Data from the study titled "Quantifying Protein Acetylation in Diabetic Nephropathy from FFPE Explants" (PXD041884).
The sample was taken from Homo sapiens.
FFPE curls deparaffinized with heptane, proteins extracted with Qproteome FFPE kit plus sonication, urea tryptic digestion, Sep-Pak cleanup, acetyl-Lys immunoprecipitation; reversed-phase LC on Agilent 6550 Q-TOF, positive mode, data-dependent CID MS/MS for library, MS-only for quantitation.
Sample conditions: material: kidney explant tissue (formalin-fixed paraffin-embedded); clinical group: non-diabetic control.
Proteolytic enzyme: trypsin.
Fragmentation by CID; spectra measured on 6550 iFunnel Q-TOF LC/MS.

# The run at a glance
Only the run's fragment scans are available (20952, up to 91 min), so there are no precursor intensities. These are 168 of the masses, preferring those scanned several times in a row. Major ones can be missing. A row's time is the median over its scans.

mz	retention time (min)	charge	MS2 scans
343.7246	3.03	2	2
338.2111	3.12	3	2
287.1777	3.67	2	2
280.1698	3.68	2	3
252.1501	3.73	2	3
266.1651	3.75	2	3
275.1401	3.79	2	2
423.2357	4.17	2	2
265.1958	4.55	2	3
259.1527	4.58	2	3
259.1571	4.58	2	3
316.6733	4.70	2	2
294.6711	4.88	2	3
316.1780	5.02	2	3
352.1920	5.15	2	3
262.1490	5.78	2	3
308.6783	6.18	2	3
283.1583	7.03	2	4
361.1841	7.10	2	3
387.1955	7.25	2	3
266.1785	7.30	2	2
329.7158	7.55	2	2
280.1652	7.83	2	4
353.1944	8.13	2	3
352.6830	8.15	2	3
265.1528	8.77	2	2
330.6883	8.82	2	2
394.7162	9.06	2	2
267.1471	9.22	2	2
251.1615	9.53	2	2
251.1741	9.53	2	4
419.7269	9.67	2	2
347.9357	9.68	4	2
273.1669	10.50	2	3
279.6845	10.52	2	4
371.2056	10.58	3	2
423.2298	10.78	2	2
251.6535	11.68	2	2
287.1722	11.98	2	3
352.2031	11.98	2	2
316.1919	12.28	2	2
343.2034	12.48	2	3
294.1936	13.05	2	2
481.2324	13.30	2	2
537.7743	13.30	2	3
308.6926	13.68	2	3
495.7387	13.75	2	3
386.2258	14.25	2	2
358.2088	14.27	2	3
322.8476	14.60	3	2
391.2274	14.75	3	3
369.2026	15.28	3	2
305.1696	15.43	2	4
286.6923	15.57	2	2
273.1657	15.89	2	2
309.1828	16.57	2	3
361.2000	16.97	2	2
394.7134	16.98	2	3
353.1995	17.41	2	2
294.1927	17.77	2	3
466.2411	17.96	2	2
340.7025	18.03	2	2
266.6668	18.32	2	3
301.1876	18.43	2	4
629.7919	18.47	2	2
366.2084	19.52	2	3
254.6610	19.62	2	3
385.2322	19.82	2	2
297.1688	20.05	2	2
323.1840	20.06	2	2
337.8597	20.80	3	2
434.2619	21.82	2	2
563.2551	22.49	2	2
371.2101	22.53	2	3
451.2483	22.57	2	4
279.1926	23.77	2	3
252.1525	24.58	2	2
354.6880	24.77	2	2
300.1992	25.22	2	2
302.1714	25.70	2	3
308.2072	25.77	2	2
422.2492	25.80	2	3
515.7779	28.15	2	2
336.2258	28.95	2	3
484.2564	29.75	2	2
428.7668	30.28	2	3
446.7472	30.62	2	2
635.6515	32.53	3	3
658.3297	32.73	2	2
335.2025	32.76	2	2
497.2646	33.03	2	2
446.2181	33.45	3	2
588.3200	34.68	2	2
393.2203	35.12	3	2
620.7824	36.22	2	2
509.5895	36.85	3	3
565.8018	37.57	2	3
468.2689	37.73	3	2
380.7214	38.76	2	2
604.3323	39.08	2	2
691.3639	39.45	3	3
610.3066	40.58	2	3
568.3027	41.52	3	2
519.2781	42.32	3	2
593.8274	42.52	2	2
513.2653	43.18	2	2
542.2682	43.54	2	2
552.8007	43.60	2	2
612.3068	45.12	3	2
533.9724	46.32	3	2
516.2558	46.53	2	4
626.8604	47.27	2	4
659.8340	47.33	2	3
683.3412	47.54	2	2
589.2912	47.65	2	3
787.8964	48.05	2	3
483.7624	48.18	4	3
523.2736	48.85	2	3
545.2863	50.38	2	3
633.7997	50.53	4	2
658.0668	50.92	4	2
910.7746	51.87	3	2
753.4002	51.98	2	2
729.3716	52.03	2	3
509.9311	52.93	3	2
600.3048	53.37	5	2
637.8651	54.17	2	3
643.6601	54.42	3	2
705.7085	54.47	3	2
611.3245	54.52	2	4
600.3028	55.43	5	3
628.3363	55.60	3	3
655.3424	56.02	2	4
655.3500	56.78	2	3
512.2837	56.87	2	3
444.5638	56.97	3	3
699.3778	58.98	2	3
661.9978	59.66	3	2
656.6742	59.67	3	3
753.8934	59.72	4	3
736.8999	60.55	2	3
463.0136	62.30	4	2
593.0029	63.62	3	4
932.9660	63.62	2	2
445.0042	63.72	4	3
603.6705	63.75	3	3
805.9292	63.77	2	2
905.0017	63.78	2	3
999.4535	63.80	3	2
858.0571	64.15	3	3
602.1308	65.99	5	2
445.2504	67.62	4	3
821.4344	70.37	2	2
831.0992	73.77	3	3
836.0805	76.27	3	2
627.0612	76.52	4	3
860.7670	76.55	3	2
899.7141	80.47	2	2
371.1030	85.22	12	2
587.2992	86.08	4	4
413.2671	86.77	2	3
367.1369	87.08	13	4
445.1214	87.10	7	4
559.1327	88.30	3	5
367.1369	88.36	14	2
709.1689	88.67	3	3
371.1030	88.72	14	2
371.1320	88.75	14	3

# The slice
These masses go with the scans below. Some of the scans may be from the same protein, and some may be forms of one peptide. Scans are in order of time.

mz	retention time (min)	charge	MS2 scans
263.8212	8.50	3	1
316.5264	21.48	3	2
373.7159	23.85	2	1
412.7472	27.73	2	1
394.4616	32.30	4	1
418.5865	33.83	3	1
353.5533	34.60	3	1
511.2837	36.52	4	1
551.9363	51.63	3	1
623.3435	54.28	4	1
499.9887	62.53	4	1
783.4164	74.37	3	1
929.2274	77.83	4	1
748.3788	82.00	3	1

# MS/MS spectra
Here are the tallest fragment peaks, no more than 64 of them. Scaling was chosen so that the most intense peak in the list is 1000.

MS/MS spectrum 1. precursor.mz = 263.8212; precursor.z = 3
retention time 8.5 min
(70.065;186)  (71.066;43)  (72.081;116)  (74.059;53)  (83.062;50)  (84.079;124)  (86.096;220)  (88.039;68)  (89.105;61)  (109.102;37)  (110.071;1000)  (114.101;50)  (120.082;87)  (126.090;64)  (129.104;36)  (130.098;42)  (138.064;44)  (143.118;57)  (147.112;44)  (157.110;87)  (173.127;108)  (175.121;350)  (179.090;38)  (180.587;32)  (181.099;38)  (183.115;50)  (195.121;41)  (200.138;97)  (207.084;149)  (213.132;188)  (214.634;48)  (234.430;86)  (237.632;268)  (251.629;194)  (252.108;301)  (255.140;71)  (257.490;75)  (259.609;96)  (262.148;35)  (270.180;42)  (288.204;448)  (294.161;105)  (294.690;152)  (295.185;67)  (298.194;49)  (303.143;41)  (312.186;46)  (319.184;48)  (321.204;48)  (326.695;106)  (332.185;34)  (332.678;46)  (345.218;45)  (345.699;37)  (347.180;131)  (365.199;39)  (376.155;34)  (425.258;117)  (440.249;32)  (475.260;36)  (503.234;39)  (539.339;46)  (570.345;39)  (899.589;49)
Peptide candidates: {"HGHGLLR": "favoured"}
Protein: Alsin (ALS2, Q96Q42), if the peptide is right
Fragment annotation:
L/I immonium 86.10
H immonium 110.07
y1-H2O 157.11
y1 175.12
b5++ 251.63
int GHG 252.11
y2 288.20
y6++ 326.70

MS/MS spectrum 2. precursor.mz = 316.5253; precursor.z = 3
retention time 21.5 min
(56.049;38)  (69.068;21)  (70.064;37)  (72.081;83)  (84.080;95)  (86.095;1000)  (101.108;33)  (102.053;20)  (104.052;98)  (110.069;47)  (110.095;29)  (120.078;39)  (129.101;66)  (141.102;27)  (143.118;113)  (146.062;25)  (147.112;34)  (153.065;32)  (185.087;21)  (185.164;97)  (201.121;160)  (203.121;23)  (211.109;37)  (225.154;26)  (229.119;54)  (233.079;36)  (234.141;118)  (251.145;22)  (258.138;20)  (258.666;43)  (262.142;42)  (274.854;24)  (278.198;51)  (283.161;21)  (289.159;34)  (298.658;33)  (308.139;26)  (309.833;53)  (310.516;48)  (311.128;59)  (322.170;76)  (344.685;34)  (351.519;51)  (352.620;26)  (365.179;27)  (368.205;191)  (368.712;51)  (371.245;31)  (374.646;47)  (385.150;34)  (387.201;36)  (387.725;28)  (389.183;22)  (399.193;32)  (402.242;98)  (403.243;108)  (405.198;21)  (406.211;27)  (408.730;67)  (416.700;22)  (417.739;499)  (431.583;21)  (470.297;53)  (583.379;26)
Peptide candidates: {"IVK(me)DLMSK": "favoured", "IVKD(me)LMSK": "outside chance"}
Positional isomers that this scan does not fully resolve.
Protein: Phosphoglycerate kinase 1 (PGK1, P00558)
Fragment annotation (first sequence):
V immonium 72.08
K-NH3 immonium 84.08
L/I immonium 86.10
K immonium 101.11
M immonium 104.05
y1-H2O 129.10
y1 147.11
a2 185.16
int DL-CO 201.12
int DL 229.12
y2 234.14
parent-H2O+++ 310.52
y3 365.18
y6++ 368.21
y7-H2O++ 408.73
y7++ 417.74
b4 470.30
b5 583.38

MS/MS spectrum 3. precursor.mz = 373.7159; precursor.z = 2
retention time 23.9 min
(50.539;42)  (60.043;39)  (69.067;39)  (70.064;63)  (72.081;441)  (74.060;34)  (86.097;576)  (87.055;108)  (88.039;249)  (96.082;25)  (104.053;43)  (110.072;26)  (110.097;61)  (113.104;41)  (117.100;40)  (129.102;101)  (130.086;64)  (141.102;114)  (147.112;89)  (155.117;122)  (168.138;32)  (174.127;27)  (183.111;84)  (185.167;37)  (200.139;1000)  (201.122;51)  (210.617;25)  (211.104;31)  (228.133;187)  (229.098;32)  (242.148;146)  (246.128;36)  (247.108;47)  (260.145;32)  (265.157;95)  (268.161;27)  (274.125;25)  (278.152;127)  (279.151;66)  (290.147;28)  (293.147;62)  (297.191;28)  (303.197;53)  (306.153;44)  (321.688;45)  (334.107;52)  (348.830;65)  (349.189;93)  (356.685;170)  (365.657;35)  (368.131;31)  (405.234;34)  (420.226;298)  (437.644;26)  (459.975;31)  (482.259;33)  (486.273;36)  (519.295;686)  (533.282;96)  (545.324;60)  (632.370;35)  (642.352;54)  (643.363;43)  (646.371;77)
Peptide candidates: {"NIVAAMK": "secure"}
Protein: Flavin reductase (NADPH) (BLVRB, P30043)
Fragment annotation:
V immonium 72.08
L/I immonium 86.10
a1 87.06
M immonium 104.05
y1-H2O 129.10
y1-NH3 130.09
y1 147.11
a2 200.14
y4++ 210.62
b2-NH3 211.10
b2 228.13
int VAA 242.15
y2 278.15
y3 349.19
y4 420.23
y5 519.30

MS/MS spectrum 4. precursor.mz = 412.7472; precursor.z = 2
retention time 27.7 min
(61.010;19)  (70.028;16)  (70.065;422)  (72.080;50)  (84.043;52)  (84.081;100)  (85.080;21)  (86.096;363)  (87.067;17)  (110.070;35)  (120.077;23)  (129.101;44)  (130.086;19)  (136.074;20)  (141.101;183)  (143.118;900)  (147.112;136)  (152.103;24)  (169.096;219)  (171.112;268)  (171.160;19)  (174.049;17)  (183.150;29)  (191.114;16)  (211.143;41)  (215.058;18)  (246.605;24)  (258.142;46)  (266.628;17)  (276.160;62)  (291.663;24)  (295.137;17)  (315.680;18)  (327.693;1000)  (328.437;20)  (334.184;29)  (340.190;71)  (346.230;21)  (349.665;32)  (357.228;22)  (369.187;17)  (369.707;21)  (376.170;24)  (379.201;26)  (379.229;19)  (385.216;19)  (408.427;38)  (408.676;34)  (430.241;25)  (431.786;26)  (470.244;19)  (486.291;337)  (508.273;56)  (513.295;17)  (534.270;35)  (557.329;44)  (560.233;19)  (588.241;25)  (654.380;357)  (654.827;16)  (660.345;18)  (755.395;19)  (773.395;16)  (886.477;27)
Peptide candidates: {"GLPAPIEK": "secure"}
Protein: Immunoglobulin heavy constant gamma 2 (IGHG2, P01859) (or a close relative)
Fragment annotation:
P immonium 70.07
E-H2O immonium 84.04
K-NH3 immonium 84.08
L/I immonium 86.10
y1-H2O 129.10
y1-NH3 130.09
int PA-CO 141.10
a2 143.12
y1 147.11
int PA 169.10
b2 171.11
int LP-CO 183.15
int LP 211.14
y2-H2O 258.14
y6++ 327.69
y4 486.29
int PAPIE 508.27
y5 557.33
y6 654.38

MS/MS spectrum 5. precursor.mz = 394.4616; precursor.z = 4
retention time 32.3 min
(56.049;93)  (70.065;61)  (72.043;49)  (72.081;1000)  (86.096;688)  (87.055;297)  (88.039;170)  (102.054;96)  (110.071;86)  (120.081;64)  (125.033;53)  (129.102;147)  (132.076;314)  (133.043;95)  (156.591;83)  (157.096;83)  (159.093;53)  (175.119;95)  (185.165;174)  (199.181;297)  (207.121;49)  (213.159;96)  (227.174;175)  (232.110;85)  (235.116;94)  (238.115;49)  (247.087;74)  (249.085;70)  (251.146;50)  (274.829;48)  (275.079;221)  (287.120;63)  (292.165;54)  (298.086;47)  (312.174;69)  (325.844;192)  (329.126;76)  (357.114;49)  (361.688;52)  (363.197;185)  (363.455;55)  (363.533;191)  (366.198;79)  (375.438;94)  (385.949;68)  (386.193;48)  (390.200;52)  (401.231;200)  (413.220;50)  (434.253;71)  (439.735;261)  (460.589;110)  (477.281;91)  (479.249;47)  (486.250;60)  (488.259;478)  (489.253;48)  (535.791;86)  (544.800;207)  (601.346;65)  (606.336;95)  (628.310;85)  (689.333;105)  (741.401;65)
Peptide candidates: {"NC(cam)VILPHIGSATHR": "secure"}
Protein: Glyoxylate reductase/hydroxypyruvate reductase (GRHPR, Q9UBQ7)
Fragment annotation:
P immonium 70.07
V immonium 72.08
L/I immonium 86.10
a1 87.06
H immonium 110.07
C(cam) immonium 133.04
y2++ 156.59
y1 175.12
int VI-CO 185.17
int IL-CO 199.18
int VI 213.16
int IL 227.17
a2 247.09
b2 275.08
y2 312.17
y9+++ 325.84
y10+++ 363.53
parent-NH3++++ 390.20
y11+++ 401.23
y3 413.22
y12+++ 434.25
y8++ 439.74
y9-H2O++ 479.25
y9++ 488.26
y10-H2O++ 535.79
y10++ 544.80
y11++ 601.35
y6 628.31
y7 741.40

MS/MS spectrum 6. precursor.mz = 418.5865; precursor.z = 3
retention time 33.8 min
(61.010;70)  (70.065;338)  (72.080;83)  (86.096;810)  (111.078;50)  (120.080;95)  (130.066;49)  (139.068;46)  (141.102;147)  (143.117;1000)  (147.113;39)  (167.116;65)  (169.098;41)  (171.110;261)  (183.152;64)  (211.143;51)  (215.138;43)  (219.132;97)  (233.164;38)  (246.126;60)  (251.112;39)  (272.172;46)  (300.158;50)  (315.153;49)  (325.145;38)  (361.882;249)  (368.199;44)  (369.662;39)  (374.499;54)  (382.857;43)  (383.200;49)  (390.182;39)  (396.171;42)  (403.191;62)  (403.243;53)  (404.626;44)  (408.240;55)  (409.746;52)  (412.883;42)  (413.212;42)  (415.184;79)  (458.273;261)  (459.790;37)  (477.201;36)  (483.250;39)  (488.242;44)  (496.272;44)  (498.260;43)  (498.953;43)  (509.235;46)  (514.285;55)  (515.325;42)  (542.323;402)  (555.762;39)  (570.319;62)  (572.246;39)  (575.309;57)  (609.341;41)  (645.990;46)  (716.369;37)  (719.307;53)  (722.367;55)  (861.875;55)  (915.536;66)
Relative to scan 4, this peptide measures about 429.26 Da heavier. Recurring here: scan 4's b2 and y1. Shifted by that mass, divided by the ion's charge: that scan's y4 to 915.54 (y8 here), y6++ to 542.32 (y10++ here).
Peptide candidates: {"GLPAPIEKTISK": "probable"}
Protein: Immunoglobulin heavy constant gamma 2 (IGHG2, P01859)
Fragment annotation:
P immonium 70.07
L/I immonium 86.10
a2 143.12
y1 147.11
b2 171.11
int LP 211.14
int TI 215.14
y10+++ 361.88
y7++ 409.75
y8++ 458.27
y10++ 542.32
y8 915.54

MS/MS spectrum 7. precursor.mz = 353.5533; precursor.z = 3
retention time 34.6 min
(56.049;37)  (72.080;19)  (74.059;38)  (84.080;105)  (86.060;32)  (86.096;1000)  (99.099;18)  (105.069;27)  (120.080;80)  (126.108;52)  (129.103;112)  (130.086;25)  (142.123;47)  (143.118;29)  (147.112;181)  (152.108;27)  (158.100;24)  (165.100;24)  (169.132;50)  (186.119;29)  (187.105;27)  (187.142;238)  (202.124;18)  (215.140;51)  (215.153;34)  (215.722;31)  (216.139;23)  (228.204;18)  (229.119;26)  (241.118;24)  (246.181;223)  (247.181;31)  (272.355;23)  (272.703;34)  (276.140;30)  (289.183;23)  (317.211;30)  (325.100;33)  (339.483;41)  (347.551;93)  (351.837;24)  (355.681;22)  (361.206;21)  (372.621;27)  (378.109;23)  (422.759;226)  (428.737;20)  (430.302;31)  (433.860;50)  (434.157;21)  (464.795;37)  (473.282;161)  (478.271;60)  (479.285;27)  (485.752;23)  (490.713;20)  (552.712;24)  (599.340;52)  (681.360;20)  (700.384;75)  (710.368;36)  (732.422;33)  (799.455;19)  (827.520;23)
Peptide candidates: {"LTLDK(me)LDVK": "favoured", "LTLD(me)KLDVK": "outside chance"}
Positional isomers that this scan does not fully resolve.
Protein: Phosphoglycerate kinase 1 (PGK1, P00558)
Fragment annotation (first sequence):
V immonium 72.08
y1++ 74.06
K-NH3 immonium 84.08
L/I immonium 86.10
y1-H2O 129.10
y1-NH3 130.09
y1 147.11
a2 187.14
b2 215.14
int LD 229.12
y2 246.18
parent-H2O+++ 347.55
y3 361.21
y7++ 422.76
y8++ 473.28

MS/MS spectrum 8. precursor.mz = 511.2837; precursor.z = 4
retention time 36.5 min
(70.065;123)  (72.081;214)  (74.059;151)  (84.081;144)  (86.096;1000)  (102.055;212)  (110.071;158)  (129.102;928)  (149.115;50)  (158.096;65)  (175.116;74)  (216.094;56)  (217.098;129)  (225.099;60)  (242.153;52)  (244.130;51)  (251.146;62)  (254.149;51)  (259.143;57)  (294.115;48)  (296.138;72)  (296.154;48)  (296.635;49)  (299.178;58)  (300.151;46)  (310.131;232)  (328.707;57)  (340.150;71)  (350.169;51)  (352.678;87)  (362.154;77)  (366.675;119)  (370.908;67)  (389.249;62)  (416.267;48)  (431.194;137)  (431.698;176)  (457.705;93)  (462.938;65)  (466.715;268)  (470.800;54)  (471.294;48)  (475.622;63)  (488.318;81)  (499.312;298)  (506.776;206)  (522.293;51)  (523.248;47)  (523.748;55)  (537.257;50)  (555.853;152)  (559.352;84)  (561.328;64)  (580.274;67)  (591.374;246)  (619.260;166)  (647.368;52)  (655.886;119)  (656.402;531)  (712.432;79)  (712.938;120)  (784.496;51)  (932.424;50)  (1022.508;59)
Peptide candidates: {"HSHAGELEALGGVKPAVLTR": "secure"}
Protein: Band 3 anion transport protein (SLC4A1, P02730)
Fragment annotation:
P immonium 70.07
V immonium 72.08
T immonium 74.06
K-NH3 immonium 84.08
L/I immonium 86.10
E immonium 102.06
H immonium 110.07
y1 175.12
b4++ 217.10
b2 225.10
y2-NH3 259.14
b6++ 310.13
y6++ 328.71
b3 362.15
b7++ 366.68
y11+++ 370.91
y3 389.25
b8++ 431.19
b9-H2O++ 457.71
b9++ 466.72
y9++ 470.80
y4-NH3 471.29
y4 488.32
y10++ 499.31
parent-H2O++++ 506.78
b10++ 523.25
b10++ M+1 523.75
y11++ 555.85
y5 559.35
b12++ 580.27
y12++ 591.37
b6 619.26
y13-NH3++ 647.37
y13++ 655.89
y6 656.40
y14++ 712.43
y14++ M+1 712.94
y7 784.50
b9 932.42

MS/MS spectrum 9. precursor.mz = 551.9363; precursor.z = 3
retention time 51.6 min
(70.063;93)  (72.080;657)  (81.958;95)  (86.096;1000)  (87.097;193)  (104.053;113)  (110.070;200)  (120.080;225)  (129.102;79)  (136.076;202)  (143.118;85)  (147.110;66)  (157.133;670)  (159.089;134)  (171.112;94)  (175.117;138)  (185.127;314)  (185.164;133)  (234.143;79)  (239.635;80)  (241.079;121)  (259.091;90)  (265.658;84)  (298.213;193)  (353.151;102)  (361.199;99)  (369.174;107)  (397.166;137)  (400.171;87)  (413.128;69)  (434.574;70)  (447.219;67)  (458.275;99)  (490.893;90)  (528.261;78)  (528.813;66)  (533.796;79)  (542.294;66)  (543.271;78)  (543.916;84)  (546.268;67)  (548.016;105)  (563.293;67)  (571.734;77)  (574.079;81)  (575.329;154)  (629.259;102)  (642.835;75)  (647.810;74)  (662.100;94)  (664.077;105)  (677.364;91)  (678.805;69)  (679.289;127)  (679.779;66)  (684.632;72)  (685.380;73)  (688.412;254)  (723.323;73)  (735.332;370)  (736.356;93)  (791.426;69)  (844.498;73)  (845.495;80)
Peptide candidates: no confident match

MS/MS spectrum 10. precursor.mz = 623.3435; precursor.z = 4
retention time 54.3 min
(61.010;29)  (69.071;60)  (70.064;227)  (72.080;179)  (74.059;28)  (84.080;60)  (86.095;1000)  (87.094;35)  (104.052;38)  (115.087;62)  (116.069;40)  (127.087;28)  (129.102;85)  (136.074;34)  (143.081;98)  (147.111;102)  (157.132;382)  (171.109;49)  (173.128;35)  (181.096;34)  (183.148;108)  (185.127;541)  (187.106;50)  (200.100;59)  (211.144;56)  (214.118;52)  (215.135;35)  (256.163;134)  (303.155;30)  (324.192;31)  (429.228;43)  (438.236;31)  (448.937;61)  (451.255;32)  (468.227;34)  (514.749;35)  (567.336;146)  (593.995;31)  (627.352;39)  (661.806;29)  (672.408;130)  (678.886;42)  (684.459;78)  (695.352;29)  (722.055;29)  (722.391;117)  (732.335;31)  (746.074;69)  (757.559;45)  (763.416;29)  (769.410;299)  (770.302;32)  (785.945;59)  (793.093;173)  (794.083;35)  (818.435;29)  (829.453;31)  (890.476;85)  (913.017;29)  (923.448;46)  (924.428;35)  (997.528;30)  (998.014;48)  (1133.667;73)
Peptide candidates: {"IAAAGLDVTSPEPLPTNHPLLTLK and a sodium ion in place of a proton (+21.982 Da), position not fixed by the fragments": "uncertain"}
Protein: Glyoxylate reductase/hydroxypyruvate reductase (GRHPR, Q9UBQ7), if the peptide is right
Fragment annotation:
P immonium 70.06
V immonium 72.08
y1++ 74.06
K-NH3 immonium 84.08
L/I immonium 86.10
int AA-CO 115.09
y1-H2O 129.10
int AA 143.08
y1 147.11
a2 157.13
int PL-CO 183.15
b2 185.13
int AAG 200.10
int PL 211.14
int AAA 214.12
b3 256.16
int LDVT 429.23
y10++ 567.34
y16+++ 594.00
y12++ 672.41
y6 684.46
y20+++ 722.06
y22+++ 769.41
y23+++ 793.09
y16++ 890.48
y18++ 997.53
y10 1133.67

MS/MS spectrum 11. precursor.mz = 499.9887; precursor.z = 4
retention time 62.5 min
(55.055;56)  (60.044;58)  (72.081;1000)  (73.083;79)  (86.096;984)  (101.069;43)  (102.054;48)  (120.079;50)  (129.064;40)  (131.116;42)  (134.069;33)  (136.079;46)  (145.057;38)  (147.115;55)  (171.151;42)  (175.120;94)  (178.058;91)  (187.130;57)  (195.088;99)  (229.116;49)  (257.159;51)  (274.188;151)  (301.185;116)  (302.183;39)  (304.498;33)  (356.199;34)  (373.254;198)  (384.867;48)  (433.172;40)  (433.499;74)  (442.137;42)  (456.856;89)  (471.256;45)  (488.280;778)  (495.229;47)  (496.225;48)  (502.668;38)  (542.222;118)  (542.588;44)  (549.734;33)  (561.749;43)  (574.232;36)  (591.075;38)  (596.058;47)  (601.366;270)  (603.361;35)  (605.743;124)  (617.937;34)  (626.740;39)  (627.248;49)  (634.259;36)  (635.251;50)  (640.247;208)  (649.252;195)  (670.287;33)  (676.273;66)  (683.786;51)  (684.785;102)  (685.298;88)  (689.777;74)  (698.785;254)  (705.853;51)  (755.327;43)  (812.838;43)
Peptide candidates: {"GHYTEGAELVDSVLDVVR plus a potassium ion in place of a proton (+37.956 Da), site not determined": "uncertain"}
Protein: Tubulin beta chain (TUBB, P07437) (or a close relative), if the peptide is right
Fragment annotation:
S immonium 60.04
V immonium 72.08
V immonium M+1 73.08
L/I immonium 86.10
int GA-CO 101.07
E immonium 102.05
int GA 129.06
y1 175.12
y3++ 187.13
b2 195.09
int LD 229.12
y2-NH3 257.16
y2 274.19
y5++ 301.19
y3 373.25
y4-NH3 471.26
y4 488.28
y5 601.37
b11++ 605.74
b6-H2O 627.25
b12-H2O++ 640.25
b12++ 649.25
b13-H2O++ 689.78
b13++ 698.79
b14++ 755.33
b15++ 812.84

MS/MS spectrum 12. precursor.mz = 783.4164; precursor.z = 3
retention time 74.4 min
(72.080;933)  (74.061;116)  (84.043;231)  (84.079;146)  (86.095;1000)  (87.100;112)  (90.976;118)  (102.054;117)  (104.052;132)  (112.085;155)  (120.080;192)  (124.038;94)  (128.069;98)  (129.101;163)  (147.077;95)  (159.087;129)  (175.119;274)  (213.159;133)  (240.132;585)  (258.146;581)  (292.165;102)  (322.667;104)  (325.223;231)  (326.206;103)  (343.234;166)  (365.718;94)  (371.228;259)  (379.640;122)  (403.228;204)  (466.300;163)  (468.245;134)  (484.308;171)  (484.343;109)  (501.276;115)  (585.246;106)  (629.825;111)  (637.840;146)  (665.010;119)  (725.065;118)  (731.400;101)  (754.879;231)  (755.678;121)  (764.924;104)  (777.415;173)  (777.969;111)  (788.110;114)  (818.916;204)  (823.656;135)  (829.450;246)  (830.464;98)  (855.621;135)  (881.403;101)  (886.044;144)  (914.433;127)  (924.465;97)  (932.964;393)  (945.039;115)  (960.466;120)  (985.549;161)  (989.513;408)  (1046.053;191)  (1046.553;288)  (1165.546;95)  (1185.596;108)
Peptide candidates: {"GTVLLDLQETSLAGVANQLLDR plus a sodium ion in place of a proton (+21.982 Da), site not determined": "uncertain"}
Protein: Band 3 anion transport protein (SLC4A1, P02730), if the peptide is right
Fragment annotation:
V immonium 72.08
T immonium 74.06
Q-NH3 immonium 84.04
L/I immonium 86.10
L/I immonium M+1 87.10
y1 175.12
int VL 213.16
b3-H2O 240.13
b3 258.15
a4 343.23
b4 371.23
y3 403.23
b5-H2O 466.30
b5 484.31
y14++ 754.88
parent-H2O+++ 777.42
y15++ 818.92
y7 829.45
y17-NH3++ 924.47
y17++ 932.96
y9 985.55
y18++ 989.51
y19++ 1046.05
y19++ M+1 1046.55

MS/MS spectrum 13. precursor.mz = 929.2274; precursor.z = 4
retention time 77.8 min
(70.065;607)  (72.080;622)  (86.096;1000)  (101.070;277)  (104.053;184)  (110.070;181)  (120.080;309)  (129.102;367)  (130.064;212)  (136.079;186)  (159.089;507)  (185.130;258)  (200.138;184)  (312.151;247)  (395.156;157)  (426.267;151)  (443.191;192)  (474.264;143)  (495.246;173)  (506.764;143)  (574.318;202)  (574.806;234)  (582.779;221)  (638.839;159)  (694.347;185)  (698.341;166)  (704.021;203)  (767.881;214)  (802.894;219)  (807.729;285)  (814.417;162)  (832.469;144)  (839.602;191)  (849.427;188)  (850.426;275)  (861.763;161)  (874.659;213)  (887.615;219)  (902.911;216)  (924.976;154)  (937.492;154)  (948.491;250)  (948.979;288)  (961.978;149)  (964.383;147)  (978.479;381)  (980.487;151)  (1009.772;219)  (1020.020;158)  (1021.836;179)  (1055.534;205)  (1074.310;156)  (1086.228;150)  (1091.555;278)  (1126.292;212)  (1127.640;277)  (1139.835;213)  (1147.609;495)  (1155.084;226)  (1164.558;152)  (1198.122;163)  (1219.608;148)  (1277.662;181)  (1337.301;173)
Peptide candidates: {"LIHEQDLEWLQQADVVVAEVTQPSLGVGYELGR with a sodium ion in place of a proton (+21.982 Da) (unlocalised)": "uncertain"}
Protein: 5-hydroxymethyl-dUMP N-hydrolase (DNPH1, O43598), if the peptide is right
Fragment annotation:
P immonium 70.07
V immonium 72.08
L/I immonium 86.10
Q immonium 101.07
H immonium 110.07
W immonium 159.09
y4 474.26
y11++ 574.32
b9++ 582.78
y6 694.35
b13++ 802.89
b7 849.43
y8 850.43
parent-NH3++++ 924.98
y18++ 937.49
b16-NH3++ 961.98
b8 978.48
b17++ 1020.02
b18++ 1055.53
y11 1147.61
y22++ 1155.08
b9 1164.56
b10 1277.66

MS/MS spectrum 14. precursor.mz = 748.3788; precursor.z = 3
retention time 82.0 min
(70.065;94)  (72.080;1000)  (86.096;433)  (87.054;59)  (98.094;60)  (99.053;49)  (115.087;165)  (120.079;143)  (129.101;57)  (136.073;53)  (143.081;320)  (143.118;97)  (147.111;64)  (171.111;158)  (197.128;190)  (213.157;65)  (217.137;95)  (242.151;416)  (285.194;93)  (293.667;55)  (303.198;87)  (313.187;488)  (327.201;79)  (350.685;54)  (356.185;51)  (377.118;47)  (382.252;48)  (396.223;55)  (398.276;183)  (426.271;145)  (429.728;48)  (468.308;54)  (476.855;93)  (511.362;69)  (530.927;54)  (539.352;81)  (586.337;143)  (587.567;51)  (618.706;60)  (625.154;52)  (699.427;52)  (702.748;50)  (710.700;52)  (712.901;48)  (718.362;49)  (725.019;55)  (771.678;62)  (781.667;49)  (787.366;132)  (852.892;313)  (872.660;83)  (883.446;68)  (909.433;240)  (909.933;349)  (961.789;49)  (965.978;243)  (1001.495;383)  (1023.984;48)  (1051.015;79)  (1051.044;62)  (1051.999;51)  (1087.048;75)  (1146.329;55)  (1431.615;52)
Peptide candidates: {"AAVALLMDTFSC(cam)ELLPWGVK plus a sodium ion in place of a proton (+21.982 Da), site not determined": "probable"}
Protein: 11-beta-hydroxysteroid dehydrogenase type 2 (HSD11B2, P80365)
Fragment annotation:
P immonium 70.07
V immonium 72.08
L/I immonium 86.10
a2 115.09
F immonium 120.08
y1-H2O 129.10
b2 143.08
y1 147.11
b3 242.15
y3-H2O 285.19
y5++ 293.67
y3 303.20
b4 313.19
a5 398.28
b5 426.27
a6 511.36
b6 539.35
y5 586.34
y6 699.43
y13++ 787.37
y14++ 852.89
y15++ 909.43
y15++ M+1 909.93
y16++ 965.98
y17++ 1001.50
y18++ 1051.02
b13 1431.62

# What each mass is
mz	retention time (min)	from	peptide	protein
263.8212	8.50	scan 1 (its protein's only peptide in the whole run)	HGHGLLR (uncertain)	ALS2, if the peptide is right (rests on one peptide)
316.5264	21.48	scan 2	IVK(me)DLMSK (site uncertain)	PGK1
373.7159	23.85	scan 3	NIVAAMK	BLVRB
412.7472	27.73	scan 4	GLPAPIEK	IGHG2 (or a close relative)
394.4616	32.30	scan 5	NC(cam)VILPHIGSATHR	GRHPR
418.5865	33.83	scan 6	GLPAPIEKTISK	IGHG2
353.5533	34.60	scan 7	LTLDK(me)LDVK (site uncertain)	PGK1
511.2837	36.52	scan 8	HSHAGELEALGGVKPAVLTR	SLC4A1
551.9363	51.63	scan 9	unknown	-
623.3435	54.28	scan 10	IAAAGLDVTSPEPLPTNHPLLTLK, carrying a sodium ion in place of a proton (+21.982 Da) at an undetermined site (only a guess)	GRHPR, if the peptide is right
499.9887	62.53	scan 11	GHYTEGAELVDSVLDVVR + a potassium ion in place of a proton (+37.956 Da) (site open) (only a guess)	TUBB (or a close relative), if the peptide is right
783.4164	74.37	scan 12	GTVLLDLQETSLAGVANQLLDR + a sodium ion in place of a proton (+21.982 Da) (site open) (only a guess)	SLC4A1, if the peptide is right
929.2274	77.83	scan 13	LIHEQDLEWLQQADVVVAEVTQPSLGVGYELGR, carrying a sodium ion in place of a proton (+21.982 Da) at an undetermined site (only a guess)	DNPH1, if the peptide is right
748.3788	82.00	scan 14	AAVALLMDTFSC(cam)ELLPWGVK and a sodium ion in place of a proton (+21.982 Da), position not fixed by the fragments	HSD11B2

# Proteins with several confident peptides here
- Scans 2 and 7: 2 peptides of Phosphoglycerate kinase 1 (PGK1, P00558). These scans cover residues 7-15 and 265-272 of its 417 residues.
- Scans 4 and 6: 2 peptides of Immunoglobulin heavy constant gamma 2 (IGHG2, P01859). These scans cover residues 206-217 of its 395 residues. 1 of the peptides could also come from a close relative.